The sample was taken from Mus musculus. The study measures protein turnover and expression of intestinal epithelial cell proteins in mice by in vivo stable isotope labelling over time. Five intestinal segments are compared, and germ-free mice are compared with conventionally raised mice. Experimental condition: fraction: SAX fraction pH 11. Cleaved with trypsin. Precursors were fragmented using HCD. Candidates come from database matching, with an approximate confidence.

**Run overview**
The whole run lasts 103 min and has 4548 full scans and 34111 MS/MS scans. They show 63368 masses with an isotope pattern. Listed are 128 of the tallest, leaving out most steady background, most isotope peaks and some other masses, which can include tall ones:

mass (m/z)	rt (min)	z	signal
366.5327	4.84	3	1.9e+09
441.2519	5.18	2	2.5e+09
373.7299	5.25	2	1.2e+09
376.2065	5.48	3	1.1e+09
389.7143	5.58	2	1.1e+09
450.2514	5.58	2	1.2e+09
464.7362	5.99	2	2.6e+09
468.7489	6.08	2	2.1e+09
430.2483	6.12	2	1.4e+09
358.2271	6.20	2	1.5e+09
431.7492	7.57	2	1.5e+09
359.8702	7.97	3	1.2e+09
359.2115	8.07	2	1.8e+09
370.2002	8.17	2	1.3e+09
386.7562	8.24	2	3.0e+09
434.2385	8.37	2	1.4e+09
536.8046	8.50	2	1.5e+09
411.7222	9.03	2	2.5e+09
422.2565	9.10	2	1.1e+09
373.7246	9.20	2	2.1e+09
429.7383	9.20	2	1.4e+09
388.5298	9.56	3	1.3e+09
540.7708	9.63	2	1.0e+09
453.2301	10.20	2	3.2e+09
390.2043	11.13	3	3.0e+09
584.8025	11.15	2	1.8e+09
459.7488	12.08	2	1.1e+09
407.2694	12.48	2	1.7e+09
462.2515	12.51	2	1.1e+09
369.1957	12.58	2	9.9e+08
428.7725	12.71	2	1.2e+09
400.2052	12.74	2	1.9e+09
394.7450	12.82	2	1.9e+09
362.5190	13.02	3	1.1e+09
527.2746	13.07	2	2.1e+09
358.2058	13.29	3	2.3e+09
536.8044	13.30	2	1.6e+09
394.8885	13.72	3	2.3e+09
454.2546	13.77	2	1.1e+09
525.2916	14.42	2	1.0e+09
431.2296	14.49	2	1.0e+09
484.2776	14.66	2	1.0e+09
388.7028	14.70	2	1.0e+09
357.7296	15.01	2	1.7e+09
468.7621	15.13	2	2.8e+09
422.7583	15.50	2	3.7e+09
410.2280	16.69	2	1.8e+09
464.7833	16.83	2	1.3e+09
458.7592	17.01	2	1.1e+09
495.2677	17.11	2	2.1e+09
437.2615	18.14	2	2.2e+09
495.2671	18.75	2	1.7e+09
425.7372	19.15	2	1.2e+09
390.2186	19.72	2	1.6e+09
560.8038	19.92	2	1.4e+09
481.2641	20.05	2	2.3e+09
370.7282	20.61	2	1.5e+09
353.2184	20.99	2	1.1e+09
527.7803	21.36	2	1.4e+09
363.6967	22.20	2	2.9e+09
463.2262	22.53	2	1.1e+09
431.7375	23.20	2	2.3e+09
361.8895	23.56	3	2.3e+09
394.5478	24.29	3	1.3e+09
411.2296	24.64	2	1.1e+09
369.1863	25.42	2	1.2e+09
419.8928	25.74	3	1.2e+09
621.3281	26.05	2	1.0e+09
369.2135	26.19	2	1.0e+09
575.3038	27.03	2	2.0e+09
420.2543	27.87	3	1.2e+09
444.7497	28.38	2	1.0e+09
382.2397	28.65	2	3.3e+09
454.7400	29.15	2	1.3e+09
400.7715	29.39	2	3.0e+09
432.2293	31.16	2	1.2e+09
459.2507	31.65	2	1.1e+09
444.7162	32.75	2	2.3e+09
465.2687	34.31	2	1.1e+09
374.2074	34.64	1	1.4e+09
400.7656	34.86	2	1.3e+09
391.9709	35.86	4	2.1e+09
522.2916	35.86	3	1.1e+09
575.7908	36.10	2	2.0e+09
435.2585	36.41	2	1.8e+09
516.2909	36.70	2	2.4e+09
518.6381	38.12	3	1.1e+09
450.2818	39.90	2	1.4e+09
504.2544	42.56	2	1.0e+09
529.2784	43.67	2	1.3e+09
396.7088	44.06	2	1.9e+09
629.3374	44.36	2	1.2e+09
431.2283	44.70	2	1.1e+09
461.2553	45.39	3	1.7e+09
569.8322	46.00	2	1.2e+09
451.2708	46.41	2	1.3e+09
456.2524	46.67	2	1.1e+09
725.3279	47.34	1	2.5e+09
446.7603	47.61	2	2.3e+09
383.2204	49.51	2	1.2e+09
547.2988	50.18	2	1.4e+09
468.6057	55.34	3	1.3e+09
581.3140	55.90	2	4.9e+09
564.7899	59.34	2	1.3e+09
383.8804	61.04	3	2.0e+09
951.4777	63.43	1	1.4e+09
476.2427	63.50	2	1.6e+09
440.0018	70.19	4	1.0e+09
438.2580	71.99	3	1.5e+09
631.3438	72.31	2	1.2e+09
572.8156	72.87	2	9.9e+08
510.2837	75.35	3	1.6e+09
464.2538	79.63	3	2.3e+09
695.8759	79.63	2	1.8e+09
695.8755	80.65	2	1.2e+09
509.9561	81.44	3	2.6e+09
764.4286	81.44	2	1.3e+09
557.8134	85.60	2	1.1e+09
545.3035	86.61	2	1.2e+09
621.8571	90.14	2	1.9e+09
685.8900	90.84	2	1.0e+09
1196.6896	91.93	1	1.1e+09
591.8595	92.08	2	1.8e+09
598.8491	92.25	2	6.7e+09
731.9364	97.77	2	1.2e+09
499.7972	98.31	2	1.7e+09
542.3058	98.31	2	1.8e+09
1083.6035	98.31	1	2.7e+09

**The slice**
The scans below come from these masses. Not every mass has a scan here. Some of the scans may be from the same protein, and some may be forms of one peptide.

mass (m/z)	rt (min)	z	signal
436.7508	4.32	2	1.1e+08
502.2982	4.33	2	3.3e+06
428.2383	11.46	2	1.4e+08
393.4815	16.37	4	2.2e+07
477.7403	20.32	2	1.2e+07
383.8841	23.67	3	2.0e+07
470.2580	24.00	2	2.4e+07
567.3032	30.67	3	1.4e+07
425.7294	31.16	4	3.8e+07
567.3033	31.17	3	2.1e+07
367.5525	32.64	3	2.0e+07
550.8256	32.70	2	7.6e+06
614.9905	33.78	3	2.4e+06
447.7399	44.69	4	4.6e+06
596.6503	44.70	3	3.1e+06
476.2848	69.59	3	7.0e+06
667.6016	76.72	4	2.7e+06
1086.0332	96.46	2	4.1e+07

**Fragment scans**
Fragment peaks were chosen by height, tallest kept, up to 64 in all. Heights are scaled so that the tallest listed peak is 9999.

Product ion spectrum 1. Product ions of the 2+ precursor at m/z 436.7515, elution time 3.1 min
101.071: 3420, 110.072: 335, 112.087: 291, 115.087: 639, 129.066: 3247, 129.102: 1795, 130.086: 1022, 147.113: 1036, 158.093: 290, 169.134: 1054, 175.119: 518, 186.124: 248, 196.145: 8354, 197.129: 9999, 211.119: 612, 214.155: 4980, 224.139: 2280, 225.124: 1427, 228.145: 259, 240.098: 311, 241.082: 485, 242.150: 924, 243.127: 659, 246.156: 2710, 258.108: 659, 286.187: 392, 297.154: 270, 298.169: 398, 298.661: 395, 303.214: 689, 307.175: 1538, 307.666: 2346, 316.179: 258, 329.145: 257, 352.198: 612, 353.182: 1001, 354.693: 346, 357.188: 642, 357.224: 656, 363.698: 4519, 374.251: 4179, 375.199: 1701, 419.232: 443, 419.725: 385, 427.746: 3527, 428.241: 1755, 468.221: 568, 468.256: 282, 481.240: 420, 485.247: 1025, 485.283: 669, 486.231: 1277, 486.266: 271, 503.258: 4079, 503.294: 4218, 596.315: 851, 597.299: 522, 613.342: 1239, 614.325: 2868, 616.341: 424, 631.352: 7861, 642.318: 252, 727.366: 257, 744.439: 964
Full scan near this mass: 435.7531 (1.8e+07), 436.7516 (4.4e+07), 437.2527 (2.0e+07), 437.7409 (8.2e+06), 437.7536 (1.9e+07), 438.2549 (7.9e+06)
Top hit: QIQEARK
Certainty: very high, 99%
Protein: Glutathione S-transferase A1 (Gsta1, P13745)
Fragment annotation:
101.071: 3420 a(1), 110.072: 335 n/a, 112.087: 291 imm(R-NH3), 115.087: 639 n/a, 129.066: 3247 n/a, 129.102: 1795 y(1)-H2O, 130.086: 1022 y(1)-NH3, 147.113: 1036 y(1), 158.093: 290 n/a, 169.134: 1054 n/a, 175.119: 518 n/a, 186.124: 248 n/a, 196.145: 8354 n/a, 197.129: 9999 n/a, 211.119: 612 n/a, 214.155: 4980 a(2), 224.139: 2280 b(2)-H2O, 225.124: 1427 b(2)-NH3, 228.145: 259 internal-AR, 240.098: 311 internal-QE-H2O, 241.082: 485 n/a, 242.150: 924 b(2), 243.127: 659 n/a, 246.156: 2710 n/a, 258.108: 659 internal-QE, 286.187: 392 y(2)-NH3, 297.154: 270 n/a, 298.169: 398 n/a, 298.661: 395 n/a, 303.214: 689 y(2), 307.175: 1538 y(5)-H2O(2+), 307.666: 2346 y(5)-NH3(2+), 316.179: 258 y(5)(2+), 329.145: 257 internal-QEA, 352.198: 612 b(3)-H2O, 353.182: 1001 b(3)-NH3, 354.693: 346 b(6)-H2O(2+), 357.188: 642 internal-EAR, 357.224: 656 y(3)-NH3, 363.698: 4519 b(6)(2+), 374.251: 4179 y(3), 375.199: 1701 n/a, 419.232: 443 n/a, 419.725: 385 n/a, 427.746: 3527 prec-H2O(2+), 428.241: 1755 prec-NH3(2+), 468.221: 568 n/a, 468.256: 282 n/a, 481.240: 420 b(4)-H2O, 485.247: 1025 internal-QEAR, 485.283: 669 y(4)-H2O, 486.231: 1277 n/a, 486.266: 271 y(4)-NH3, 503.258: 4079 n/a, 503.294: 4218 y(4), 596.315: 851 n/a, 597.299: 522 n/a, 613.342: 1239 y(5)-H2O, 614.325: 2868 y(5)-NH3, 616.341: 424 n/a, 631.352: 7861 y(5), 642.318: 252 n/a, 727.366: 257 n/a, 744.439: 964 y(6)

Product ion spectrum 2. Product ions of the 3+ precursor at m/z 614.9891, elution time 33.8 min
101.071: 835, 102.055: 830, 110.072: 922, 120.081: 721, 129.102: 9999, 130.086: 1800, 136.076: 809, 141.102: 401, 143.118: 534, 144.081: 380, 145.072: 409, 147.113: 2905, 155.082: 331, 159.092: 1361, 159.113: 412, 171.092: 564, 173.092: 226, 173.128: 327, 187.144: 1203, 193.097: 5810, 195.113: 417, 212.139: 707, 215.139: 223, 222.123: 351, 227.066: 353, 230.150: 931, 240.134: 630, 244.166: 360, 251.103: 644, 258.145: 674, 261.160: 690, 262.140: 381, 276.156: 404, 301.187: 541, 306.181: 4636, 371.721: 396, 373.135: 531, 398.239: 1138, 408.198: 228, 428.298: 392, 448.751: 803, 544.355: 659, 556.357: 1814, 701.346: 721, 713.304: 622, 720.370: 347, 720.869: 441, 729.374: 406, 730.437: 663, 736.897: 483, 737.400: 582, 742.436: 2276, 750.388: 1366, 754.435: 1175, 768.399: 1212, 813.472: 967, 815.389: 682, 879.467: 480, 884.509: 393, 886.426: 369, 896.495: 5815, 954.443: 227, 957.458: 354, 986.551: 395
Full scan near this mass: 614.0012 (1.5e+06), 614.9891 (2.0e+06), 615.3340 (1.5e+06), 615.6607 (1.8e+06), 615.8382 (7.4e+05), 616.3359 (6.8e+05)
Top hit: AIQQAVGSSLQGDLPNDK as its M+2 isotope
Certainty: very low, 25%
Alternative assignments: GPSLQGDLAVSGDIKC[+57.0215]PK as its M+1 isotope (very low, 25%); none of these (low, 50%)
Protein: Splicing factor, arginine/serine-rich 19 (Scaf1, Q5U4C3), if the peptide is right
Fragment annotation (first sequence):
101.071: 835 imm(Q), 102.055: 830 n/a, 110.072: 922 n/a, 120.081: 721 n/a, 129.102: 9999 y(1)-H2O, 130.086: 1800 y(1)-NH3, 136.076: 809 n/a, 141.102: 401 n/a, 143.118: 534 n/a, 144.081: 380 n/a, 145.072: 409 n/a, 147.113: 2905 y(1), 155.082: 331 n/a, 159.092: 1361 n/a, 159.113: 412 n/a, 171.092: 564 n/a, 173.092: 226 n/a, 173.128: 327 n/a, 187.144: 1203 n/a, 193.097: 5810 n/a, 195.113: 417 n/a, 212.139: 707 n/a, 215.139: 223 n/a, 222.123: 351 n/a, 227.066: 353 n/a, 230.150: 931 n/a, 240.134: 630 n/a, 244.166: 360 n/a, 251.103: 644 n/a, 258.145: 674 n/a, 261.160: 690 n/a, 262.140: 381 y(2), 276.156: 404 n/a, 301.187: 541 n/a, 306.181: 4636 n/a, 371.721: 396 n/a, 373.135: 531 n/a, 398.239: 1138 n/a, 408.198: 228 n/a, 428.298: 392 n/a, 448.751: 803 n/a, 544.355: 659 n/a, 556.357: 1814 n/a, 701.346: 721 y(6), 713.304: 622 n/a, 720.370: 347 n/a, 720.869: 441 n/a, 729.374: 406 n/a, 730.437: 663 n/a, 736.897: 483 n/a, 737.400: 582 b(8)-H2O, 742.436: 2276 n/a, 750.388: 1366 n/a, 754.435: 1175 n/a, 768.399: 1212 n/a, 813.472: 967 n/a, 815.389: 682 n/a, 879.467: 480 n/a, 884.509: 393 n/a, 886.426: 369 y(8), 896.495: 5815 n/a, 954.443: 227 n/a, 957.458: 354 n/a, 986.551: 395 n/a

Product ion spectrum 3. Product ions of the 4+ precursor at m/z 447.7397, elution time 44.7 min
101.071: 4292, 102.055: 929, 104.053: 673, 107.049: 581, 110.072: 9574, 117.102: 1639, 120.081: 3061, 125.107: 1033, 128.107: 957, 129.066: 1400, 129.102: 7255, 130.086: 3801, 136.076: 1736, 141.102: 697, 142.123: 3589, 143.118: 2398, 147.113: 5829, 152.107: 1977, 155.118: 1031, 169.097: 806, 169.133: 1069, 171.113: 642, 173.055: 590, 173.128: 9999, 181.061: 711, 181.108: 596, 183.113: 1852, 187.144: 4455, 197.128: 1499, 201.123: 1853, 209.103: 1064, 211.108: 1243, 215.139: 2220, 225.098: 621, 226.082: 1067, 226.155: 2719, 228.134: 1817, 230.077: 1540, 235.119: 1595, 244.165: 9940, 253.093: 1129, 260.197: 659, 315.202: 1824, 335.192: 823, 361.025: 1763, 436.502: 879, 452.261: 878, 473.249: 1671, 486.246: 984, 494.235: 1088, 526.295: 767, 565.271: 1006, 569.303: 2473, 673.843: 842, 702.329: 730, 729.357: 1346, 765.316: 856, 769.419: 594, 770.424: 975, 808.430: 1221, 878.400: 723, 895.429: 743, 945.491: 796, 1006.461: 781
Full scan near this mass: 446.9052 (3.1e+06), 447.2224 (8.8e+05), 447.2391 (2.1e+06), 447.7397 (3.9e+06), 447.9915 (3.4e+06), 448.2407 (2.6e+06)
Top hit: LTVQNSSLHDIQHAPK
Certainty: very high, 99%
Protein: B-TFIID TATA-box binding protein associated factor 1 (Btaf1, E9QAE3)
Fragment annotation:
101.071: 4292 imm(Q), 102.055: 929 n/a, 104.053: 673 n/a, 107.049: 581 n/a, 110.072: 9574 imm(H), 117.102: 1639 n/a, 120.081: 3061 n/a, 125.107: 1033 n/a, 128.107: 957 n/a, 129.066: 1400 n/a, 129.102: 7255 y(1)-H2O, 130.086: 3801 y(1)-NH3, 136.076: 1736 n/a, 141.102: 697 n/a, 142.123: 3589 n/a, 143.118: 2398 n/a, 147.113: 5829 y(1), 152.107: 1977 n/a, 155.118: 1031 n/a, 169.097: 806 n/a, 169.133: 1069 n/a, 171.113: 642 n/a, 173.055: 590 n/a, 173.128: 9999 n/a, 181.061: 711 n/a, 181.108: 596 n/a, 183.113: 1852 n/a, 187.144: 4455 a(2), 197.128: 1499 b(2)-H2O, 201.123: 1853 n/a, 209.103: 1064 n/a, 211.108: 1243 n/a, 215.139: 2220 b(2), 225.098: 621 n/a, 226.082: 1067 n/a, 226.155: 2719 y(2)-H2O, 228.134: 1817 n/a, 230.077: 1540 n/a, 235.119: 1595 n/a, 244.165: 9940 y(2), 253.093: 1129 n/a, 260.197: 659 n/a, 315.202: 1824 y(3), 335.192: 823 n/a, 361.025: 1763 n/a, 436.502: 879 n/a, 452.261: 878 y(4), 473.249: 1671 y(8)(2+), 486.246: 984 n/a, 494.235: 1088 internal-HDIQ, 526.295: 767 n/a, 565.271: 1006 n/a, 569.303: 2473 n/a, 673.843: 842 y(12)(2+), 702.329: 730 n/a, 729.357: 1346 y(13)-NH3(2+), 765.316: 856 n/a, 769.419: 594 n/a, 770.424: 975 n/a, 808.430: 1221 y(7), 878.400: 723 n/a, 895.429: 743 n/a, 945.491: 796 y(8), 1006.461: 781 n/a
Probably mixed in: GAVDGGLSIPHSTK (3+), giving b(2) 129.066, b(3) 228.134, y(3) 335.192, y(5) 569.303, y(7) 769.419

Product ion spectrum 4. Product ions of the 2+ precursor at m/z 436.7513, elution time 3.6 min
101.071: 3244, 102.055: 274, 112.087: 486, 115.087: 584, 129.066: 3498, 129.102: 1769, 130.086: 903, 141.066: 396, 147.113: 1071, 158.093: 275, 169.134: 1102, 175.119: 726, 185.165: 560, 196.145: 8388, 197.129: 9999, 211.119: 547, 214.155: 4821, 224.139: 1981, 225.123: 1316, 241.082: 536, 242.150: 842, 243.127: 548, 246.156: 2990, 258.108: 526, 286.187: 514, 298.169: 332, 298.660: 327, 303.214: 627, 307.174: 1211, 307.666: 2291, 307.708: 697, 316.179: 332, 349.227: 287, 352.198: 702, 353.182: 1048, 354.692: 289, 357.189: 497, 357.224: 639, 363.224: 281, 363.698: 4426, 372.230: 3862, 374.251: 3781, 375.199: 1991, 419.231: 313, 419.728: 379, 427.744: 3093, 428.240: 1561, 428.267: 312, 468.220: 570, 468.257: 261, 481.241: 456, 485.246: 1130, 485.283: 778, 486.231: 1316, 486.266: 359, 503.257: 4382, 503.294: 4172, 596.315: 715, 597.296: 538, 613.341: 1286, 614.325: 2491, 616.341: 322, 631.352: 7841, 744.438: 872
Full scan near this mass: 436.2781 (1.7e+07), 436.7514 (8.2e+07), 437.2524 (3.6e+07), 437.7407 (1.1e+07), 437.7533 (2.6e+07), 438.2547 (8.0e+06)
The same precursor as scan 1. Recurring here: scan 1's b(6)(2+), y(1), y(2), y(3), y(4), y(5), y(5)(2+) and y(6).
Top hit: QIQEARK
Certainty: very high, 99%
Protein: Glutathione S-transferase A1 (Gsta1, P13745)
Fragment annotation:
101.071: 3244 a(1), 102.055: 274 imm(E), 112.087: 486 imm(R-NH3), 115.087: 584 n/a, 129.066: 3498 n/a, 129.102: 1769 y(1)-H2O, 130.086: 903 y(1)-NH3, 141.066: 396 n/a, 147.113: 1071 y(1), 158.093: 275 n/a, 169.134: 1102 n/a, 175.119: 726 n/a, 185.165: 560 n/a, 196.145: 8388 n/a, 197.129: 9999 n/a, 211.119: 547 n/a, 214.155: 4821 a(2), 224.139: 1981 b(2)-H2O, 225.123: 1316 b(2)-NH3, 241.082: 536 n/a, 242.150: 842 b(2), 243.127: 548 n/a, 246.156: 2990 n/a, 258.108: 526 internal-QE, 286.187: 514 y(2)-NH3, 298.169: 332 n/a, 298.660: 327 n/a, 303.214: 627 y(2), 307.174: 1211 y(5)-H2O(2+), 307.666: 2291 y(5)-NH3(2+), 307.708: 697 n/a, 316.179: 332 y(5)(2+), 349.227: 287 n/a, 352.198: 702 b(3)-H2O, 353.182: 1048 b(3)-NH3, 354.692: 289 b(6)-H2O(2+), 357.189: 497 internal-EAR, 357.224: 639 y(3)-NH3, 363.224: 281 n/a, 363.698: 4426 b(6)(2+), 372.230: 3862 n/a, 374.251: 3781 y(3), 375.199: 1991 n/a, 419.231: 313 n/a, 419.728: 379 n/a, 427.744: 3093 prec-H2O(2+), 428.240: 1561 prec-NH3(2+), 428.267: 312 n/a, 468.220: 570 n/a, 468.257: 261 n/a, 481.241: 456 b(4)-H2O, 485.246: 1130 internal-QEAR, 485.283: 778 y(4)-H2O, 486.231: 1316 n/a, 486.266: 359 y(4)-NH3, 503.257: 4382 n/a, 503.294: 4172 y(4), 596.315: 715 n/a, 597.296: 538 n/a, 613.341: 1286 y(5)-H2O, 614.325: 2491 y(5)-NH3, 616.341: 322 n/a, 631.352: 7841 y(5), 744.438: 872 y(6)

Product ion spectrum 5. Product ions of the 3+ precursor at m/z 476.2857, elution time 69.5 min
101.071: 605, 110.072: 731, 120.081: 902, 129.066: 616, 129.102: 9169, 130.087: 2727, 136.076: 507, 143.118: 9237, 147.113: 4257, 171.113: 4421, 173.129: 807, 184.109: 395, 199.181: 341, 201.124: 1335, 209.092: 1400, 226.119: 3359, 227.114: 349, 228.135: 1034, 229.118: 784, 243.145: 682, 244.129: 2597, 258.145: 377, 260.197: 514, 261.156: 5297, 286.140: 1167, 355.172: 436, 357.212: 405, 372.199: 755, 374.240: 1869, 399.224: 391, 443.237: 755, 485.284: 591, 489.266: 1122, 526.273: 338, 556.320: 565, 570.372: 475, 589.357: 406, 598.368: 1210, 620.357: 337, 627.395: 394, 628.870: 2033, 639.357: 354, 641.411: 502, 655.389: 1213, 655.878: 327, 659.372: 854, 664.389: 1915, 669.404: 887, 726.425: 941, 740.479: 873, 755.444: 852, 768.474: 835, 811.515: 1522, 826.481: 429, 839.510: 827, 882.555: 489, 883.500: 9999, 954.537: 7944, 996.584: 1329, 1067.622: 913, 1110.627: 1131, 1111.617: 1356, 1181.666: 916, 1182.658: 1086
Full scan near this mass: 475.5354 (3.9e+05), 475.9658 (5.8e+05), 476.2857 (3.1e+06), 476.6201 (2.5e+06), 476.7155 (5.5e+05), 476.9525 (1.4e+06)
Top hit: VAGASRIIGIDINK
Certainty: very high, 99%
Protein: Alcohol dehydrogenase class-3 (Adh5, P28474)
Fragment annotation:
101.071: 605 internal-AG-CO, 110.072: 731 n/a, 120.081: 902 n/a, 129.066: 616 internal-AG, 129.102: 9169 y(1)-H2O, 130.087: 2727 y(1)-NH3, 136.076: 507 n/a, 143.118: 9237 a(2), 147.113: 4257 y(1), 171.113: 4421 b(2), 173.129: 807 n/a, 184.109: 395 n/a, 199.181: 341 n/a, 201.124: 1335 internal-ID-CO, 209.092: 1400 n/a, 226.119: 3359 n/a, 227.114: 349 n/a, 228.135: 1034 b(3), 229.118: 784 internal-ID, 243.145: 682 y(2)-H2O, 244.129: 2597 y(2)-NH3, 258.145: 377 n/a, 260.197: 514 n/a, 261.156: 5297 y(2), 286.140: 1167 internal-GID, 355.172: 436 n/a, 357.212: 405 y(3)-NH3, 372.199: 755 internal-GASR, 374.240: 1869 y(3), 399.224: 391 internal-IGID, 443.237: 755 n/a, 485.284: 591 n/a, 489.266: 1122 y(4), 526.273: 338 n/a, 556.320: 565 n/a, 570.372: 475 n/a, 589.357: 406 n/a, 598.368: 1210 n/a, 620.357: 337 y(12)-NH3(2+), 627.395: 394 a(7), 628.870: 2033 y(12)(2+), 639.357: 354 n/a, 641.411: 502 n/a, 655.389: 1213 b(7), 655.878: 327 y(13)-NH3(2+), 659.372: 854 y(6), 664.389: 1915 y(13)(2+), 669.404: 887 n/a, 726.425: 941 n/a, 740.479: 873 a(8), 755.444: 852 n/a, 768.474: 835 b(8), 811.515: 1522 n/a, 826.481: 429 n/a, 839.510: 827 n/a, 882.555: 489 n/a, 883.500: 9999 n/a, 954.537: 7944 n/a, 996.584: 1329 n/a, 1067.622: 913 n/a, 1110.627: 1131 n/a, 1111.617: 1356 n/a, 1181.666: 916 n/a, 1182.658: 1086 n/a

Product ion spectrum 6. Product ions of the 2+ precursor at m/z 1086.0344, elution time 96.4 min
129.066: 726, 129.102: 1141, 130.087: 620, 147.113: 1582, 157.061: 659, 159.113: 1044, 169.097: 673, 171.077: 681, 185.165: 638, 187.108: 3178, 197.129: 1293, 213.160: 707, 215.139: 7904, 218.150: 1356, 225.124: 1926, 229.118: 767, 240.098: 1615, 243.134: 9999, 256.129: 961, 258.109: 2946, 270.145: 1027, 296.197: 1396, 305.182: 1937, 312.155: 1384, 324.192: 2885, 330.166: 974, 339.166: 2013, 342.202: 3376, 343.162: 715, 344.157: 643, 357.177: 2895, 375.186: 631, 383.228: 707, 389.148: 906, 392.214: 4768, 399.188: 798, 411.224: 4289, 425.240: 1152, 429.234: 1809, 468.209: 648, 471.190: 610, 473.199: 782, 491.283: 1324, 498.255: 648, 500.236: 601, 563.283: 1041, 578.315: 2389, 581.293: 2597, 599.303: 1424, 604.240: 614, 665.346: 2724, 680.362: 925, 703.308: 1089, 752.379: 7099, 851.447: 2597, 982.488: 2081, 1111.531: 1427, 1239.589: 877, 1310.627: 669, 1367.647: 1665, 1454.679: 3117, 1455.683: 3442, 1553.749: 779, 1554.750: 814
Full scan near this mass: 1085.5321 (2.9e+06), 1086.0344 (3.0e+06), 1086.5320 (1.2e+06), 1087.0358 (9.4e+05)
Top hit: no reliable match

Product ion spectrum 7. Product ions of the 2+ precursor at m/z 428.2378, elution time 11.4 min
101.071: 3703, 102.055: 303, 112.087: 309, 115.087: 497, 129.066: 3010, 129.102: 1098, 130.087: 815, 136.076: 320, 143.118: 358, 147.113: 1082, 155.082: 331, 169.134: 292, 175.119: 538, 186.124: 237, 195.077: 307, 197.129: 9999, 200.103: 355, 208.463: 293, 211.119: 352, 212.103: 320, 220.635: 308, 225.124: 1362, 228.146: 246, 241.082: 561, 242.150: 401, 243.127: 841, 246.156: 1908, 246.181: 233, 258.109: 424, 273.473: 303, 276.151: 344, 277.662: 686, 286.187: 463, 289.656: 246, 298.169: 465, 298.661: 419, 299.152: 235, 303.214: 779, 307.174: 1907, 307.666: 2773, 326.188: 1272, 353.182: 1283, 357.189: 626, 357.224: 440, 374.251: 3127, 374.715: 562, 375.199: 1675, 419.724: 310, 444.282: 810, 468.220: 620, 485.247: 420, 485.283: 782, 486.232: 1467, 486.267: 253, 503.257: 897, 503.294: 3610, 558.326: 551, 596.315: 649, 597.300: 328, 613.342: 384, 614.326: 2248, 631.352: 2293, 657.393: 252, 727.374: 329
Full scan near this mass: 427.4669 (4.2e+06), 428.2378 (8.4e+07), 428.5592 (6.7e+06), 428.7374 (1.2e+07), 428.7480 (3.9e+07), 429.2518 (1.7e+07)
Against scan 4, this peptide measures about 17.03 Da lighter. Recurring here: that scan's y(1), y(2), y(3), y(4) and y(5). Shifted by that mass: scan 4's b(2) to 225.124.
Top hit: [-17.0265]-QIQEARK
Certainty: very high, 99%
Protein: Glutathione S-transferase A1 (Gsta1, P13745)
Fragment annotation:
101.071: 3703 imm(Q), 102.055: 303 imm(E), 112.087: 309 imm(R-NH3), 115.087: 497 n/a, 129.066: 3010 n/a, 129.102: 1098 y(1)-H2O, 130.087: 815 y(1)-NH3, 136.076: 320 n/a, 143.118: 358 n/a, 147.113: 1082 y(1), 155.082: 331 n/a, 169.134: 292 n/a, 175.119: 538 n/a, 186.124: 237 n/a, 195.077: 307 n/a, 197.129: 9999 a(2), 200.103: 355 n/a, 208.463: 293 n/a, 211.119: 352 n/a, 212.103: 320 n/a, 220.635: 308 n/a, 225.124: 1362 b(2), 228.146: 246 internal-AR, 241.082: 561 n/a, 242.150: 401 internal-IQ, 243.127: 841 n/a, 246.156: 1908 n/a, 246.181: 233 n/a, 258.109: 424 internal-QE, 273.473: 303 n/a, 276.151: 344 n/a, 277.662: 686 n/a, 286.187: 463 y(2)-NH3, 289.656: 246 n/a, 298.169: 465 n/a, 298.661: 419 n/a, 299.152: 235 n/a, 303.214: 779 y(2), 307.174: 1907 y(5)-H2O(2+), 307.666: 2773 y(5)-NH3(2+), 326.188: 1272 n/a, 353.182: 1283 b(3), 357.189: 626 internal-EAR, 357.224: 440 y(3)-NH3, 374.251: 3127 y(3), 374.715: 562 n/a, 375.199: 1675 n/a, 419.724: 310 prec-NH3(2+), 444.282: 810 n/a, 468.220: 620 n/a, 485.247: 420 internal-QEAR, 485.283: 782 y(4)-H2O, 486.232: 1467 n/a, 486.267: 253 y(4)-NH3, 503.257: 897 n/a, 503.294: 3610 y(4), 558.326: 551 n/a, 596.315: 649 n/a, 597.300: 328 n/a, 613.342: 384 y(5)-H2O, 614.326: 2248 y(5)-NH3, 631.352: 2293 y(5), 657.393: 252 n/a, 727.374: 329 n/a
Probably mixed in: AGAVNPTVK (2+), giving b(2) 129.066, b(3) 200.103, y(2) 246.181, y(4) 444.282, y(5) 558.326, y(6) 657.393

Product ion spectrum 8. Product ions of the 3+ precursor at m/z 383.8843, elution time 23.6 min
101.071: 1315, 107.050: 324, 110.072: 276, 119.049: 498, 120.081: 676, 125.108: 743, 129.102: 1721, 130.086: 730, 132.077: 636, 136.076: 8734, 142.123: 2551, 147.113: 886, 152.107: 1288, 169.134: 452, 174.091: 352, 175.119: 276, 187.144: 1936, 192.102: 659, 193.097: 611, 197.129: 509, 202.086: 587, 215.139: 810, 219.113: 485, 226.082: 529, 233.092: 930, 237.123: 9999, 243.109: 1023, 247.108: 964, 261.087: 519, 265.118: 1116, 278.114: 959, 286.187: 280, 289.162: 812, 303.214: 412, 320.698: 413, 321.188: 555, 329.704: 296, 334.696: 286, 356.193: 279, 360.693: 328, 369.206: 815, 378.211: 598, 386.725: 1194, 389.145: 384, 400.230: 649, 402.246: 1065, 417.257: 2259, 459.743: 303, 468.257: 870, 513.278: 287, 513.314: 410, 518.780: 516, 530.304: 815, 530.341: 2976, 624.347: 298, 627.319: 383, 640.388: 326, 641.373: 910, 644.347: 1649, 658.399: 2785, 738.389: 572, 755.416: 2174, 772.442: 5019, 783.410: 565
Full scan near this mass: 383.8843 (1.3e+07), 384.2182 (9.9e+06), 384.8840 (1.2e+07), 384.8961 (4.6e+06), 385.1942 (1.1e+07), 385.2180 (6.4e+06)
Top hit: LTYNQLNRK
Certainty: very high, 99%
Protein: Na(+)/H(+) exchange regulatory cofactor NHE-RF4 (Nherf4, Q99MJ6)
Fragment annotation:
101.071: 1315 imm(Q), 107.050: 324 n/a, 110.072: 276 n/a, 119.049: 498 n/a, 120.081: 676 n/a, 125.108: 743 n/a, 129.102: 1721 y(1)-H2O, 130.086: 730 y(1)-NH3, 132.077: 636 n/a, 136.076: 8734 imm(Y), 142.123: 2551 n/a, 147.113: 886 y(1), 152.107: 1288 n/a, 169.134: 452 n/a, 174.091: 352 n/a, 175.119: 276 n/a, 187.144: 1936 a(2), 192.102: 659 n/a, 193.097: 611 n/a, 197.129: 509 b(2)-H2O, 202.086: 587 n/a, 215.139: 810 b(2), 219.113: 485 n/a, 226.082: 529 n/a, 233.092: 930 n/a, 237.123: 9999 internal-TY-CO, 243.109: 1023 internal-NQ, 247.108: 964 internal-TY-H2O, 261.087: 519 n/a, 265.118: 1116 internal-TY, 278.114: 959 internal-YN, 286.187: 280 y(2)-NH3, 289.162: 812 n/a, 303.214: 412 y(2), 320.698: 413 n/a, 321.188: 555 y(5)-NH3(2+), 329.704: 296 y(5)(2+), 334.696: 286 n/a, 356.193: 279 internal-NQL, 360.693: 328 n/a, 369.206: 815 n/a, 378.211: 598 prec-NH3(3+), 386.725: 1194 y(6)(2+), 389.145: 384 n/a, 400.230: 649 y(3)-NH3, 402.246: 1065 n/a, 417.257: 2259 y(3), 459.743: 303 y(7)-NH3(2+), 468.257: 870 y(7)(2+), 513.278: 287 n/a, 513.314: 410 y(4)-NH3, 518.780: 516 y(8)(2+), 530.304: 815 n/a, 530.341: 2976 y(4), 624.347: 298 n/a, 627.319: 383 n/a, 640.388: 326 n/a, 641.373: 910 y(5)-NH3, 644.347: 1649 n/a, 658.399: 2785 y(5), 738.389: 572 n/a, 755.416: 2174 y(6)-NH3, 772.442: 5019 y(6), 783.410: 565 n/a

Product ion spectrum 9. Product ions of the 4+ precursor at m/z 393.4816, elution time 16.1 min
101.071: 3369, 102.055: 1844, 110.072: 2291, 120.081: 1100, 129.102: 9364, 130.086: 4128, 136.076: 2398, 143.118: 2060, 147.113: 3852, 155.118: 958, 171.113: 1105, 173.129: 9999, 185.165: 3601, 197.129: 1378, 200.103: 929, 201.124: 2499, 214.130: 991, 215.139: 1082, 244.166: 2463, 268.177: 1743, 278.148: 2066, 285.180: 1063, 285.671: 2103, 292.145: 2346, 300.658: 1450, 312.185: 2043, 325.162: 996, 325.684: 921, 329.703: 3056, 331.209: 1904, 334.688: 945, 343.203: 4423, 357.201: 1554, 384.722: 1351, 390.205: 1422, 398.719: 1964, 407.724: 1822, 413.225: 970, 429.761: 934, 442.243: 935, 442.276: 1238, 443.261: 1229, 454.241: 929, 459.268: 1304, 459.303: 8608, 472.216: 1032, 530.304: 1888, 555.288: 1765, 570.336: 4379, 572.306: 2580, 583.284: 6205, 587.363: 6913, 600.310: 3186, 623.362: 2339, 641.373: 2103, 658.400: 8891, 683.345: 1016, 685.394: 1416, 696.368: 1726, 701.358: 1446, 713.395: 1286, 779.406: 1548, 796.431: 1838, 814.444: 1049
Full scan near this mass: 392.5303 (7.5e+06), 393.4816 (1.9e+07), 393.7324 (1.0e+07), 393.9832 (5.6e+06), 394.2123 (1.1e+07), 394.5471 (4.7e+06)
Top hit: unidentified

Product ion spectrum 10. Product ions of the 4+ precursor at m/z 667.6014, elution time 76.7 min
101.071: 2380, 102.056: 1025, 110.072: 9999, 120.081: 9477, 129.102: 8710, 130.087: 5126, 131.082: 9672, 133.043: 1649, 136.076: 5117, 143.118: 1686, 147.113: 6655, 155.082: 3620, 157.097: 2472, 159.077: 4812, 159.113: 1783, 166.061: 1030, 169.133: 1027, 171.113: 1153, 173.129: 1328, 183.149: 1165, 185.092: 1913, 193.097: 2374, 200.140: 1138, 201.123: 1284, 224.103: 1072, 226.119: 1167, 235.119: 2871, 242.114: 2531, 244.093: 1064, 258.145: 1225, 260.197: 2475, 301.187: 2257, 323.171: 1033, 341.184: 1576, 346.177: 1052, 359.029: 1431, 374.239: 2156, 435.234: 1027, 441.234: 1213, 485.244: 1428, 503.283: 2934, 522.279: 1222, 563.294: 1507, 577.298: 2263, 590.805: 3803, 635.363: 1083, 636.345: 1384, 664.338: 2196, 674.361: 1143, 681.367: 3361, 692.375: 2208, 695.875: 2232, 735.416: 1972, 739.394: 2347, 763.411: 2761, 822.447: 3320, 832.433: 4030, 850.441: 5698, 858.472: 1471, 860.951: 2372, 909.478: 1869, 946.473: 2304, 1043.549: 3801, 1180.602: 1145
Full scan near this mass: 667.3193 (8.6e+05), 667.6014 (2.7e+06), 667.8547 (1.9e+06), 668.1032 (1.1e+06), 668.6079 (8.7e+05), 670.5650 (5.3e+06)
Top hit: SAFTRTVSPGSVSPIHGQGQAVENLK
Certainty: very high, 99%
Protein: Intersectin-2 (Itsn2, Q9Z0R6)
Fragment annotation:
101.071: 2380 imm(Q), 102.056: 1025 imm(E), 110.072: 9999 imm(H), 120.081: 9477 imm(F), 129.102: 8710 y(1)-H2O, 130.087: 5126 y(1)-NH3, 131.082: 9672 a(2), 133.043: 1649 n/a, 136.076: 5117 n/a, 143.118: 1686 internal-AV-CO, 147.113: 6655 y(1), 155.082: 3620 internal-PG, 157.097: 2472 internal-SP-CO, 159.077: 4812 b(2), 159.113: 1783 n/a, 166.061: 1030 n/a, 169.133: 1027 n/a, 171.113: 1153 internal-AV, 173.129: 1328 internal-TV-CO, 183.149: 1165 n/a, 185.092: 1913 internal-SP, 193.097: 2374 n/a, 200.140: 1138 n/a, 201.123: 1284 internal-TV, 224.103: 1072 internal-SPG-H2O, 226.119: 1167 n/a, 235.119: 2871 n/a, 242.114: 2531 internal-SPG, 244.093: 1064 internal-EN, 258.145: 1225 n/a, 260.197: 2475 y(2), 301.187: 2257 n/a, 323.171: 1033 n/a, 341.184: 1576 internal-VSPG, 346.177: 1052 n/a, 359.029: 1431 n/a, 374.239: 2156 y(3), 435.234: 1027 internal-SPIH, 441.234: 1213 n/a, 485.244: 1428 n/a, 503.283: 2934 y(4), 522.279: 1222 y(10)(2+), 563.294: 1507 b(5), 577.298: 2263 n/a, 590.805: 3803 y(11)(2+), 635.363: 1083 n/a, 636.345: 1384 a(6), 664.338: 2196 b(6), 674.361: 1143 n/a, 681.367: 3361 n/a, 692.375: 2208 n/a, 695.875: 2232 y(13)(2+), 735.416: 1972 a(7), 739.394: 2347 y(14)(2+), 763.411: 2761 b(7), 822.447: 3320 a(8), 832.433: 4030 y(16)(2+), 850.441: 5698 b(8), 858.472: 1471 y(8), 860.951: 2372 y(17)(2+), 909.478: 1869 y(18)(2+), 946.473: 2304 n/a, 1043.549: 3801 y(10), 1180.602: 1145 y(11)

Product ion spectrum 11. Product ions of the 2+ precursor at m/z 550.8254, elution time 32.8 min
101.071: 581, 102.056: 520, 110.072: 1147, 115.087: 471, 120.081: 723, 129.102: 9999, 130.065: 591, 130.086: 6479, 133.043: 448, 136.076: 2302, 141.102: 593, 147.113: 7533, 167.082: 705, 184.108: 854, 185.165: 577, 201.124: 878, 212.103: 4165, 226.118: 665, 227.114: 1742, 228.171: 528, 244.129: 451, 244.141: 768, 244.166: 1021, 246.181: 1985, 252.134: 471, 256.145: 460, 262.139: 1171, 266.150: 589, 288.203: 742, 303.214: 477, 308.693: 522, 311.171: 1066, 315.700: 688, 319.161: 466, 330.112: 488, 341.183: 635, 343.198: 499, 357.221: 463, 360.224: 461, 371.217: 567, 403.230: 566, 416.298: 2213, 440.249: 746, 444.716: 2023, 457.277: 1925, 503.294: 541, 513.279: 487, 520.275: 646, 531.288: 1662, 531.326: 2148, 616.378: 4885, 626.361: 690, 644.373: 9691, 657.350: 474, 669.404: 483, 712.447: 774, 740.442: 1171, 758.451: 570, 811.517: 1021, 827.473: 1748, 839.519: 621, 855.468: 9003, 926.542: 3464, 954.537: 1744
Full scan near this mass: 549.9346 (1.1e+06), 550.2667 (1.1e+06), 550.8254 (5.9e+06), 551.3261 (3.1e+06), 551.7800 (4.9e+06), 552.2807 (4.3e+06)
Top hit: SRISSLPNVK
Certainty: very high, 99%
Protein: Glutathione S-transferase A1 (Gsta1, P13745) (or a close relative)
Fragment annotation:
101.071: 581 n/a, 102.056: 520 n/a, 110.072: 1147 n/a, 115.087: 471 n/a, 120.081: 723 n/a, 129.102: 9999 y(1)-H2O, 130.065: 591 n/a, 130.086: 6479 y(1)-NH3, 133.043: 448 n/a, 136.076: 2302 n/a, 141.102: 593 n/a, 147.113: 7533 y(1), 167.082: 705 n/a, 184.108: 854 internal-PN-CO, 185.165: 577 n/a, 201.124: 878 internal-IS, 212.103: 4165 internal-PN, 226.118: 665 n/a, 227.114: 1742 b(2)-NH3, 228.171: 528 y(2)-H2O, 244.129: 451 n/a, 244.141: 768 b(2), 244.166: 1021 n/a, 246.181: 1985 y(2), 252.134: 471 n/a, 256.145: 460 n/a, 262.139: 1171 n/a, 266.150: 589 b(5)(2+), 288.203: 742 n/a, 303.214: 477 n/a, 308.693: 522 n/a, 311.171: 1066 internal-PNV, 315.700: 688 n/a, 319.161: 466 n/a, 330.112: 488 n/a, 341.183: 635 n/a, 343.198: 499 y(3)-NH3, 357.221: 463 b(3), 360.224: 461 y(3), 371.217: 567 b(7)(2+), 403.230: 566 n/a, 416.298: 2213 n/a, 440.249: 746 y(4)-NH3, 444.716: 2023 n/a, 457.277: 1925 y(4), 503.294: 541 a(5), 513.279: 487 b(5)-H2O, 520.275: 646 n/a, 531.288: 1662 b(5), 531.326: 2148 n/a, 616.378: 4885 a(6), 626.361: 690 b(6)-H2O, 644.373: 9691 b(6), 657.350: 474 n/a, 669.404: 483 n/a, 712.447: 774 n/a, 740.442: 1171 n/a, 758.451: 570 n/a, 811.517: 1021 n/a, 827.473: 1748 a(8), 839.519: 621 n/a, 855.468: 9003 b(8), 926.542: 3464 a(9), 954.537: 1744 b(9)

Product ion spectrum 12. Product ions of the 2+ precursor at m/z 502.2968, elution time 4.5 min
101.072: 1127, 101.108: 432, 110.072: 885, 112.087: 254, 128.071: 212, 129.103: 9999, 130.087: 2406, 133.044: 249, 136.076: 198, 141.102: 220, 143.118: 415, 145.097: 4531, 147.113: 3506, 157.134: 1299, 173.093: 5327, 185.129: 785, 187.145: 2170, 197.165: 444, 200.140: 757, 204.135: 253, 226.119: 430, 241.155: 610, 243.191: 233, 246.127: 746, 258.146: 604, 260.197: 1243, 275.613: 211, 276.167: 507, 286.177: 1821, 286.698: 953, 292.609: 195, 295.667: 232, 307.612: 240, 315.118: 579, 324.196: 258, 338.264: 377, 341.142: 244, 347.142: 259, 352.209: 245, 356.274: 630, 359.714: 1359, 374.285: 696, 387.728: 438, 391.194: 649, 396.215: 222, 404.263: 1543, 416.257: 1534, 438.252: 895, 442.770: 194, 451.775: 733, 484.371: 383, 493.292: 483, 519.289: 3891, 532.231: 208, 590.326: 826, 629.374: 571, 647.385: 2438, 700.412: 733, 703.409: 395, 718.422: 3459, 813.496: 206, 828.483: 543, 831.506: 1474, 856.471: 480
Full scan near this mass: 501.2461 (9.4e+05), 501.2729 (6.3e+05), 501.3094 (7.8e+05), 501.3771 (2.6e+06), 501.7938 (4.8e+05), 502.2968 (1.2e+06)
Top hit: TALAKDRTK
Certainty: very high, 99%
Protein: Glutathione S-transferase A1 (Gsta1, P13745) (or a close relative)
Fragment annotation:
101.072: 1127 n/a, 101.108: 432 imm(K), 110.072: 885 n/a, 112.087: 254 imm(R-NH3), 128.071: 212 n/a, 129.103: 9999 y(1)-H2O, 130.087: 2406 y(1)-NH3, 133.044: 249 n/a, 136.076: 198 n/a, 141.102: 220 n/a, 143.118: 415 n/a, 145.097: 4531 a(2), 147.113: 3506 y(1), 157.134: 1299 internal-AL-CO, 173.093: 5327 b(2), 185.129: 785 internal-AL, 187.145: 2170 n/a, 197.165: 444 n/a, 200.140: 757 internal-AK, 204.135: 253 n/a, 226.119: 430 n/a, 241.155: 610 n/a, 243.191: 233 n/a, 246.127: 746 n/a, 258.146: 604 n/a, 260.197: 1243 n/a, 275.613: 211 n/a, 276.167: 507 n/a, 286.177: 1821 b(3), 286.698: 953 n/a, 292.609: 195 n/a, 295.667: 232 n/a, 307.612: 240 n/a, 315.118: 579 n/a, 324.196: 258 y(5)(2+), 338.264: 377 n/a, 341.142: 244 n/a, 347.142: 259 n/a, 352.209: 245 n/a, 356.274: 630 n/a, 359.714: 1359 y(6)(2+), 374.285: 696 n/a, 387.728: 438 n/a, 391.194: 649 n/a, 396.215: 222 n/a, 404.263: 1543 y(3), 416.257: 1534 y(7)(2+), 438.252: 895 n/a, 442.770: 194 y(8)-H2O(2+), 451.775: 733 y(8)(2+), 484.371: 383 n/a, 493.292: 483 prec-H2O(2+), 519.289: 3891 y(4), 532.231: 208 n/a, 590.326: 826 n/a, 629.374: 571 y(5)-H2O, 647.385: 2438 y(5), 700.412: 733 y(6)-H2O, 703.409: 395 n/a, 718.422: 3459 y(6), 813.496: 206 y(7)-H2O, 828.483: 543 n/a, 831.506: 1474 y(7), 856.471: 480 n/a

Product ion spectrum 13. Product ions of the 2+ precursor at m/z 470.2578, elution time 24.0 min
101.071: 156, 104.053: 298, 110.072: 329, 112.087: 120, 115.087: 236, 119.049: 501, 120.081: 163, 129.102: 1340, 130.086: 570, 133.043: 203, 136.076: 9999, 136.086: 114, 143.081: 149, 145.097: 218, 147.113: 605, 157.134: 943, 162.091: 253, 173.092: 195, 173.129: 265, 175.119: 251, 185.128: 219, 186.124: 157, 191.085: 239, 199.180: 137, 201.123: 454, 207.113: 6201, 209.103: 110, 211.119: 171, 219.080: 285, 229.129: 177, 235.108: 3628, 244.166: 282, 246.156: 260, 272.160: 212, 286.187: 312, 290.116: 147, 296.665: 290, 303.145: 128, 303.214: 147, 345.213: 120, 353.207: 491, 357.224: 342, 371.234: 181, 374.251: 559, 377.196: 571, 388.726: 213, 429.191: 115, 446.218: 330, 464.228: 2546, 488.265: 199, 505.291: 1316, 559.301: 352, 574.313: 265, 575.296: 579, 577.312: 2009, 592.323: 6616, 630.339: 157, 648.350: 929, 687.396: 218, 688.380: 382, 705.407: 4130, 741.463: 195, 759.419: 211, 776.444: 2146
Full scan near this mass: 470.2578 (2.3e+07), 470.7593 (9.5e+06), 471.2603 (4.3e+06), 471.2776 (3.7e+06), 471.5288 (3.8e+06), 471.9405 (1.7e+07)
Top hit: YAISMARK
Certainty: very high, 99%
Protein: Plastin-2 (Lcp1, Q61233)
Fragment annotation:
101.071: 156 n/a, 104.053: 298 imm(M), 110.072: 329 n/a, 112.087: 120 imm(R-NH3), 115.087: 236 n/a, 119.049: 501 n/a, 120.081: 163 n/a, 129.102: 1340 y(1)-H2O, 130.086: 570 y(1)-NH3, 133.043: 203 n/a, 136.076: 9999 imm(Y), 136.086: 114 n/a, 143.081: 149 n/a, 145.097: 218 n/a, 147.113: 605 y(1), 157.134: 943 internal-AI-CO, 162.091: 253 n/a, 173.092: 195 n/a, 173.129: 265 internal-IS-CO, 175.119: 251 n/a, 185.128: 219 internal-AI, 186.124: 157 n/a, 191.085: 239 internal-SM-CO, 199.180: 137 n/a, 201.123: 454 internal-IS, 207.113: 6201 a(2), 209.103: 110 n/a, 211.119: 171 n/a, 219.080: 285 internal-SM, 229.129: 177 n/a, 235.108: 3628 b(2), 244.166: 282 n/a, 246.156: 260 n/a, 272.160: 212 internal-AIS, 286.187: 312 y(2)-NH3, 290.116: 147 internal-SMA, 296.665: 290 y(5)(2+), 303.145: 128 n/a, 303.214: 147 y(2), 345.213: 120 n/a, 353.207: 491 y(6)(2+), 357.224: 342 y(3)-NH3, 371.234: 181 n/a, 374.251: 559 y(3), 377.196: 571 n/a, 388.726: 213 y(7)(2+), 429.191: 115 n/a, 446.218: 330 internal-SMAR, 464.228: 2546 n/a, 488.265: 199 y(4)-NH3, 505.291: 1316 y(4), 559.301: 352 n/a, 574.313: 265 y(5)-H2O, 575.296: 579 y(5)-NH3, 577.312: 2009 n/a, 592.323: 6616 y(5), 630.339: 157 n/a, 648.350: 929 n/a, 687.396: 218 y(6)-H2O, 688.380: 382 y(6)-NH3, 705.407: 4130 y(6), 741.463: 195 n/a, 759.419: 211 y(7)-NH3, 776.444: 2146 y(7)

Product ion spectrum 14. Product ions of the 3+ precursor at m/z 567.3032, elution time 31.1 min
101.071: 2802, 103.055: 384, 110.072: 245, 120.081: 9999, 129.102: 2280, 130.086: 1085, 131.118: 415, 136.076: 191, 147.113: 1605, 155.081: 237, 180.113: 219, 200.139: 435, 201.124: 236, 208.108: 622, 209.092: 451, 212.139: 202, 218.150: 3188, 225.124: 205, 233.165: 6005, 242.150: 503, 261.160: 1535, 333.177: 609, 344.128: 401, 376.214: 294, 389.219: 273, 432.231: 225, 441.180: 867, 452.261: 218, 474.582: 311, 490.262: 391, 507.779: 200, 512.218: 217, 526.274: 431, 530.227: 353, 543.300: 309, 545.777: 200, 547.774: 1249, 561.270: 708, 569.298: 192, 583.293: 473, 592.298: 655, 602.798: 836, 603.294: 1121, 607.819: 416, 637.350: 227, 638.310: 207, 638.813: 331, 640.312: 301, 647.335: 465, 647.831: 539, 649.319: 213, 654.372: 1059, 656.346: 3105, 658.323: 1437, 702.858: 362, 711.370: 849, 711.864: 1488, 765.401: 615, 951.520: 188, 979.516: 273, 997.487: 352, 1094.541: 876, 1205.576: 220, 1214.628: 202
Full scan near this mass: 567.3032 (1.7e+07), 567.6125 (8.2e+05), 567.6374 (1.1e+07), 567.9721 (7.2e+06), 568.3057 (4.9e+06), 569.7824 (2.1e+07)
Top hit: FLQPGSQRKPPMDAK
Certainty: very high, 99%
Protein: Glutathione S-transferase A1 (Gsta1, P13745)
Fragment annotation:
101.071: 2802 imm(Q), 103.055: 384 n/a, 110.072: 245 n/a, 120.081: 9999 imm(F), 129.102: 2280 y(1)-H2O, 130.086: 1085 y(1)-NH3, 131.118: 415 n/a, 136.076: 191 n/a, 147.113: 1605 y(1), 155.081: 237 internal-PG, 180.113: 219 n/a, 200.139: 435 y(2)-H2O, 201.124: 236 y(2)-NH3, 208.108: 622 n/a, 209.092: 451 n/a, 212.139: 202 n/a, 218.150: 3188 y(2), 225.124: 205 n/a, 233.165: 6005 a(2), 242.150: 503 internal-LQ, 261.160: 1535 b(2), 333.177: 609 y(3), 344.128: 401 internal-PMD, 376.214: 294 n/a, 389.219: 273 b(3), 432.231: 225 n/a, 441.180: 867 internal-PPMD, 452.261: 218 n/a, 474.582: 311 n/a, 490.262: 391 n/a, 507.779: 200 n/a, 512.218: 217 internal-PPMDA, 526.274: 431 internal-PGSQR, 530.227: 353 n/a, 543.300: 309 n/a, 545.777: 200 n/a, 547.774: 1249 n/a, 561.270: 708 y(5), 569.298: 192 n/a, 583.293: 473 n/a, 592.298: 655 n/a, 602.798: 836 n/a, 603.294: 1121 n/a, 607.819: 416 y(11)(2+), 637.350: 227 n/a, 638.310: 207 n/a, 638.813: 331 n/a, 640.312: 301 y(6)-H2O, 647.335: 465 y(12)-H2O(2+), 647.831: 539 y(12)-NH3(2+), 649.319: 213 n/a, 654.372: 1059 internal-PGSQRK, 656.346: 3105 y(12)(2+), 658.323: 1437 y(6), 702.858: 362 n/a, 711.370: 849 y(13)-H2O(2+), 711.864: 1488 y(13)-NH3(2+), 765.401: 615 n/a, 951.520: 188 n/a, 979.516: 273 n/a, 997.487: 352 n/a, 1094.541: 876 n/a, 1205.576: 220 n/a, 1214.628: 202 y(11)

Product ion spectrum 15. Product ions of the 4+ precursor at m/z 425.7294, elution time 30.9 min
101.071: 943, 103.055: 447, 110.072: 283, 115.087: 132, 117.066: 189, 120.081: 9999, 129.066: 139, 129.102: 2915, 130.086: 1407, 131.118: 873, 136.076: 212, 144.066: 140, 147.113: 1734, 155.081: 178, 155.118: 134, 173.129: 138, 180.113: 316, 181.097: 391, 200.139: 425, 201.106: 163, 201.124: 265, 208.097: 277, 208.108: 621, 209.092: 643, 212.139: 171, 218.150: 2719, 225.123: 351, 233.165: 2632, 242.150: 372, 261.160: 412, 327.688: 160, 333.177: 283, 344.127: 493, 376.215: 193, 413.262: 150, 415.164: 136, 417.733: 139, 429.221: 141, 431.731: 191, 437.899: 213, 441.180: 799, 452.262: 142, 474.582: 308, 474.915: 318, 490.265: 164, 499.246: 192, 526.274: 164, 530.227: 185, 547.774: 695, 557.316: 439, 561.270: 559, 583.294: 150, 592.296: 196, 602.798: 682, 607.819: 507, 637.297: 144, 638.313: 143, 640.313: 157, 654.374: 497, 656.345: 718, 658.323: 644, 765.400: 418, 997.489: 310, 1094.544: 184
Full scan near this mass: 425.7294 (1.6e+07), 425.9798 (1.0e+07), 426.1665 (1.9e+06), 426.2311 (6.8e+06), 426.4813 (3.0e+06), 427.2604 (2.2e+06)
Same neutral mass as scan 14, at another charge and at about the same time. Shared peaks include that scan's b(2), y(1), y(2), y(3), y(5), y(6), y(11)(2+) and y(12)(2+).
Top hit: FLQPGSQRKPPMDAK
Certainty: very high, 99%
Protein: Glutathione S-transferase A1 (Gsta1, P13745)
Fragment annotation:
101.071: 943 imm(Q), 103.055: 447 n/a, 110.072: 283 n/a, 115.087: 132 n/a, 117.066: 189 n/a, 120.081: 9999 imm(F), 129.066: 139 n/a, 129.102: 2915 y(1)-H2O, 130.086: 1407 y(1)-NH3, 131.118: 873 n/a, 136.076: 212 n/a, 144.066: 140 n/a, 147.113: 1734 y(1), 155.081: 178 internal-PG, 155.118: 134 n/a, 173.129: 138 n/a, 180.113: 316 n/a, 181.097: 391 n/a, 200.139: 425 y(2)-H2O, 201.106: 163 n/a, 201.124: 265 y(2)-NH3, 208.097: 277 n/a, 208.108: 621 n/a, 209.092: 643 n/a, 212.139: 171 n/a, 218.150: 2719 y(2), 225.123: 351 n/a, 233.165: 2632 a(2), 242.150: 372 internal-LQ, 261.160: 412 b(2), 327.688: 160 n/a, 333.177: 283 y(3), 344.127: 493 internal-PMD, 376.215: 193 n/a, 413.262: 150 internal-QRK, 415.164: 136 internal-PMDA, 417.733: 139 n/a, 429.221: 141 internal-GSQR, 431.731: 191 n/a, 437.899: 213 y(12)(3+), 441.180: 799 internal-PPMD, 452.262: 142 n/a, 474.582: 308 n/a, 474.915: 318 n/a, 490.265: 164 n/a, 499.246: 192 n/a, 526.274: 164 internal-PGSQR, 530.227: 185 n/a, 547.774: 695 n/a, 557.316: 439 n/a, 561.270: 559 y(5), 583.294: 150 n/a, 592.296: 196 n/a, 602.798: 682 n/a, 607.819: 507 y(11)(2+), 637.297: 144 n/a, 638.313: 143 n/a, 640.313: 157 y(6)-H2O, 654.374: 497 n/a, 656.345: 718 y(12)(2+), 658.323: 644 y(6), 765.400: 418 n/a, 997.489: 310 n/a, 1094.544: 184 n/a

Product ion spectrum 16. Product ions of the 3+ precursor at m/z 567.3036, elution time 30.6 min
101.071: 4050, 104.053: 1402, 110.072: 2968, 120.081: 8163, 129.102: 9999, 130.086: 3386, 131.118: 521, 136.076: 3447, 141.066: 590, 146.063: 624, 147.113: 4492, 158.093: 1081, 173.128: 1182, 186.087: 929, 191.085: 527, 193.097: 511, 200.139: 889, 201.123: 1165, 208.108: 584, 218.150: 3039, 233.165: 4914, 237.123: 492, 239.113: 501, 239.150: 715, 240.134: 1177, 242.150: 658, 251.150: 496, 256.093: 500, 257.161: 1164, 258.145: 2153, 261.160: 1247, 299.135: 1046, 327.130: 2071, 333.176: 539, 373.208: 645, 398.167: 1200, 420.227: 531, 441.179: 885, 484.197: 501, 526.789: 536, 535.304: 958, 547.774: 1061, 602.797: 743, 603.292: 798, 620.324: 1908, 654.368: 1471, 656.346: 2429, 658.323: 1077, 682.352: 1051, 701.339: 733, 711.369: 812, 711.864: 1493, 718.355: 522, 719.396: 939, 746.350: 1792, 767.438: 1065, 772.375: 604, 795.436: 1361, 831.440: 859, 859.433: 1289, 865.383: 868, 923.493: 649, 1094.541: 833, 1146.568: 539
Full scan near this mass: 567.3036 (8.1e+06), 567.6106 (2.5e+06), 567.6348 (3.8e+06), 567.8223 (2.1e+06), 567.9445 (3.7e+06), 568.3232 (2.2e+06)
The same neutral mass as scan 15, at another charge and at about the same time. The peaks in common include scan 15's b(2), y(1), y(2), y(3), y(6) and y(12)(2+).
Top hit: FLQPGSQRKPPMDAK
Certainty: high, 90%
Protein: Glutathione S-transferase A1 (Gsta1, P13745)
Fragment annotation:
101.071: 4050 imm(Q), 104.053: 1402 imm(M), 110.072: 2968 n/a, 120.081: 8163 imm(F), 129.102: 9999 y(1)-H2O, 130.086: 3386 y(1)-NH3, 131.118: 521 n/a, 136.076: 3447 n/a, 141.066: 590 n/a, 146.063: 624 n/a, 147.113: 4492 y(1), 158.093: 1081 n/a, 173.128: 1182 n/a, 186.087: 929 n/a, 191.085: 527 n/a, 193.097: 511 n/a, 200.139: 889 y(2)-H2O, 201.123: 1165 y(2)-NH3, 208.108: 584 n/a, 218.150: 3039 y(2), 233.165: 4914 a(2), 237.123: 492 n/a, 239.113: 501 n/a, 239.150: 715 n/a, 240.134: 1177 n/a, 242.150: 658 n/a, 251.150: 496 n/a, 256.093: 500 n/a, 257.161: 1164 n/a, 258.145: 2153 n/a, 261.160: 1247 b(2), 299.135: 1046 n/a, 327.130: 2071 n/a, 333.176: 539 y(3), 373.208: 645 n/a, 398.167: 1200 n/a, 420.227: 531 n/a, 441.179: 885 internal-PPMD, 484.197: 501 n/a, 526.789: 536 y(9)-H2O(2+), 535.304: 958 n/a, 547.774: 1061 n/a, 602.797: 743 n/a, 603.292: 798 n/a, 620.324: 1908 n/a, 654.368: 1471 internal-PGSQRK, 656.346: 2429 y(12)(2+), 658.323: 1077 y(6), 682.352: 1051 n/a, 701.339: 733 n/a, 711.369: 812 y(13)-H2O(2+), 711.864: 1493 y(13)-NH3(2+), 718.355: 522 n/a, 719.396: 939 n/a, 746.350: 1792 n/a, 767.438: 1065 n/a, 772.375: 604 n/a, 795.436: 1361 n/a, 831.440: 859 n/a, 859.433: 1289 n/a, 865.383: 868 n/a, 923.493: 649 n/a, 1094.541: 833 n/a, 1146.568: 539 n/a

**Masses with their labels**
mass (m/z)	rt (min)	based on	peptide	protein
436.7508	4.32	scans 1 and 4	QIQEARK	Gsta1
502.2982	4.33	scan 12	TALAKDRTK	Gsta1 (or a close relative)
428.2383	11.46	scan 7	[-17.0265]-QIQEARK	Gsta1
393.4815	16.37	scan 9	no label	-
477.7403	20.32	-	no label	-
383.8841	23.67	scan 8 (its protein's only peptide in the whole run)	LTYNQLNRK	Nherf4 (rests on one peptide)
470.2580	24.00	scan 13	YAISMARK	Lcp1
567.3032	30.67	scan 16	FLQPGSQRKPPMDAK	Gsta1
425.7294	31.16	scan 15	FLQPGSQRKPPMDAK	Gsta1
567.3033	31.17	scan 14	FLQPGSQRKPPMDAK	Gsta1
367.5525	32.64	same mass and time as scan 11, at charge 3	SRISSLPNVK	Gsta1 (or a close relative)
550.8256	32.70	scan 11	SRISSLPNVK	Gsta1 (or a close relative)
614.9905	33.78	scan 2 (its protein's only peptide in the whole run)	AIQQAVGSSLQGDLPNDK as its M+2 isotope (only a guess)	Scaf1, if the peptide is right (rests on one peptide)
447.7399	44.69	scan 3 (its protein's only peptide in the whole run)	LTVQNSSLHDIQHAPK	Btaf1 (rests on one peptide)
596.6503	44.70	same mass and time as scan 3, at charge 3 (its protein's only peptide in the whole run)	LTVQNSSLHDIQHAPK	Btaf1 (rests on one peptide)
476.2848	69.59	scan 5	VAGASRIIGIDINK	Adh5
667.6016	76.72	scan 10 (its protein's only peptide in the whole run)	SAFTRTVSPGSVSPIHGQGQAVENLK	Itsn2 (rests on one peptide)
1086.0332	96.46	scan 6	no label	-

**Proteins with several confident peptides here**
- Scans 1, 4, 7, 11, 12, 14, 15 and 16: 4 peptides of Glutathione S-transferase A1 (Gsta1, P13745). These scans cover residues 121-129, 186-195 and 197-218 of its 223 residues. 2 of the peptides could also come from a close relative.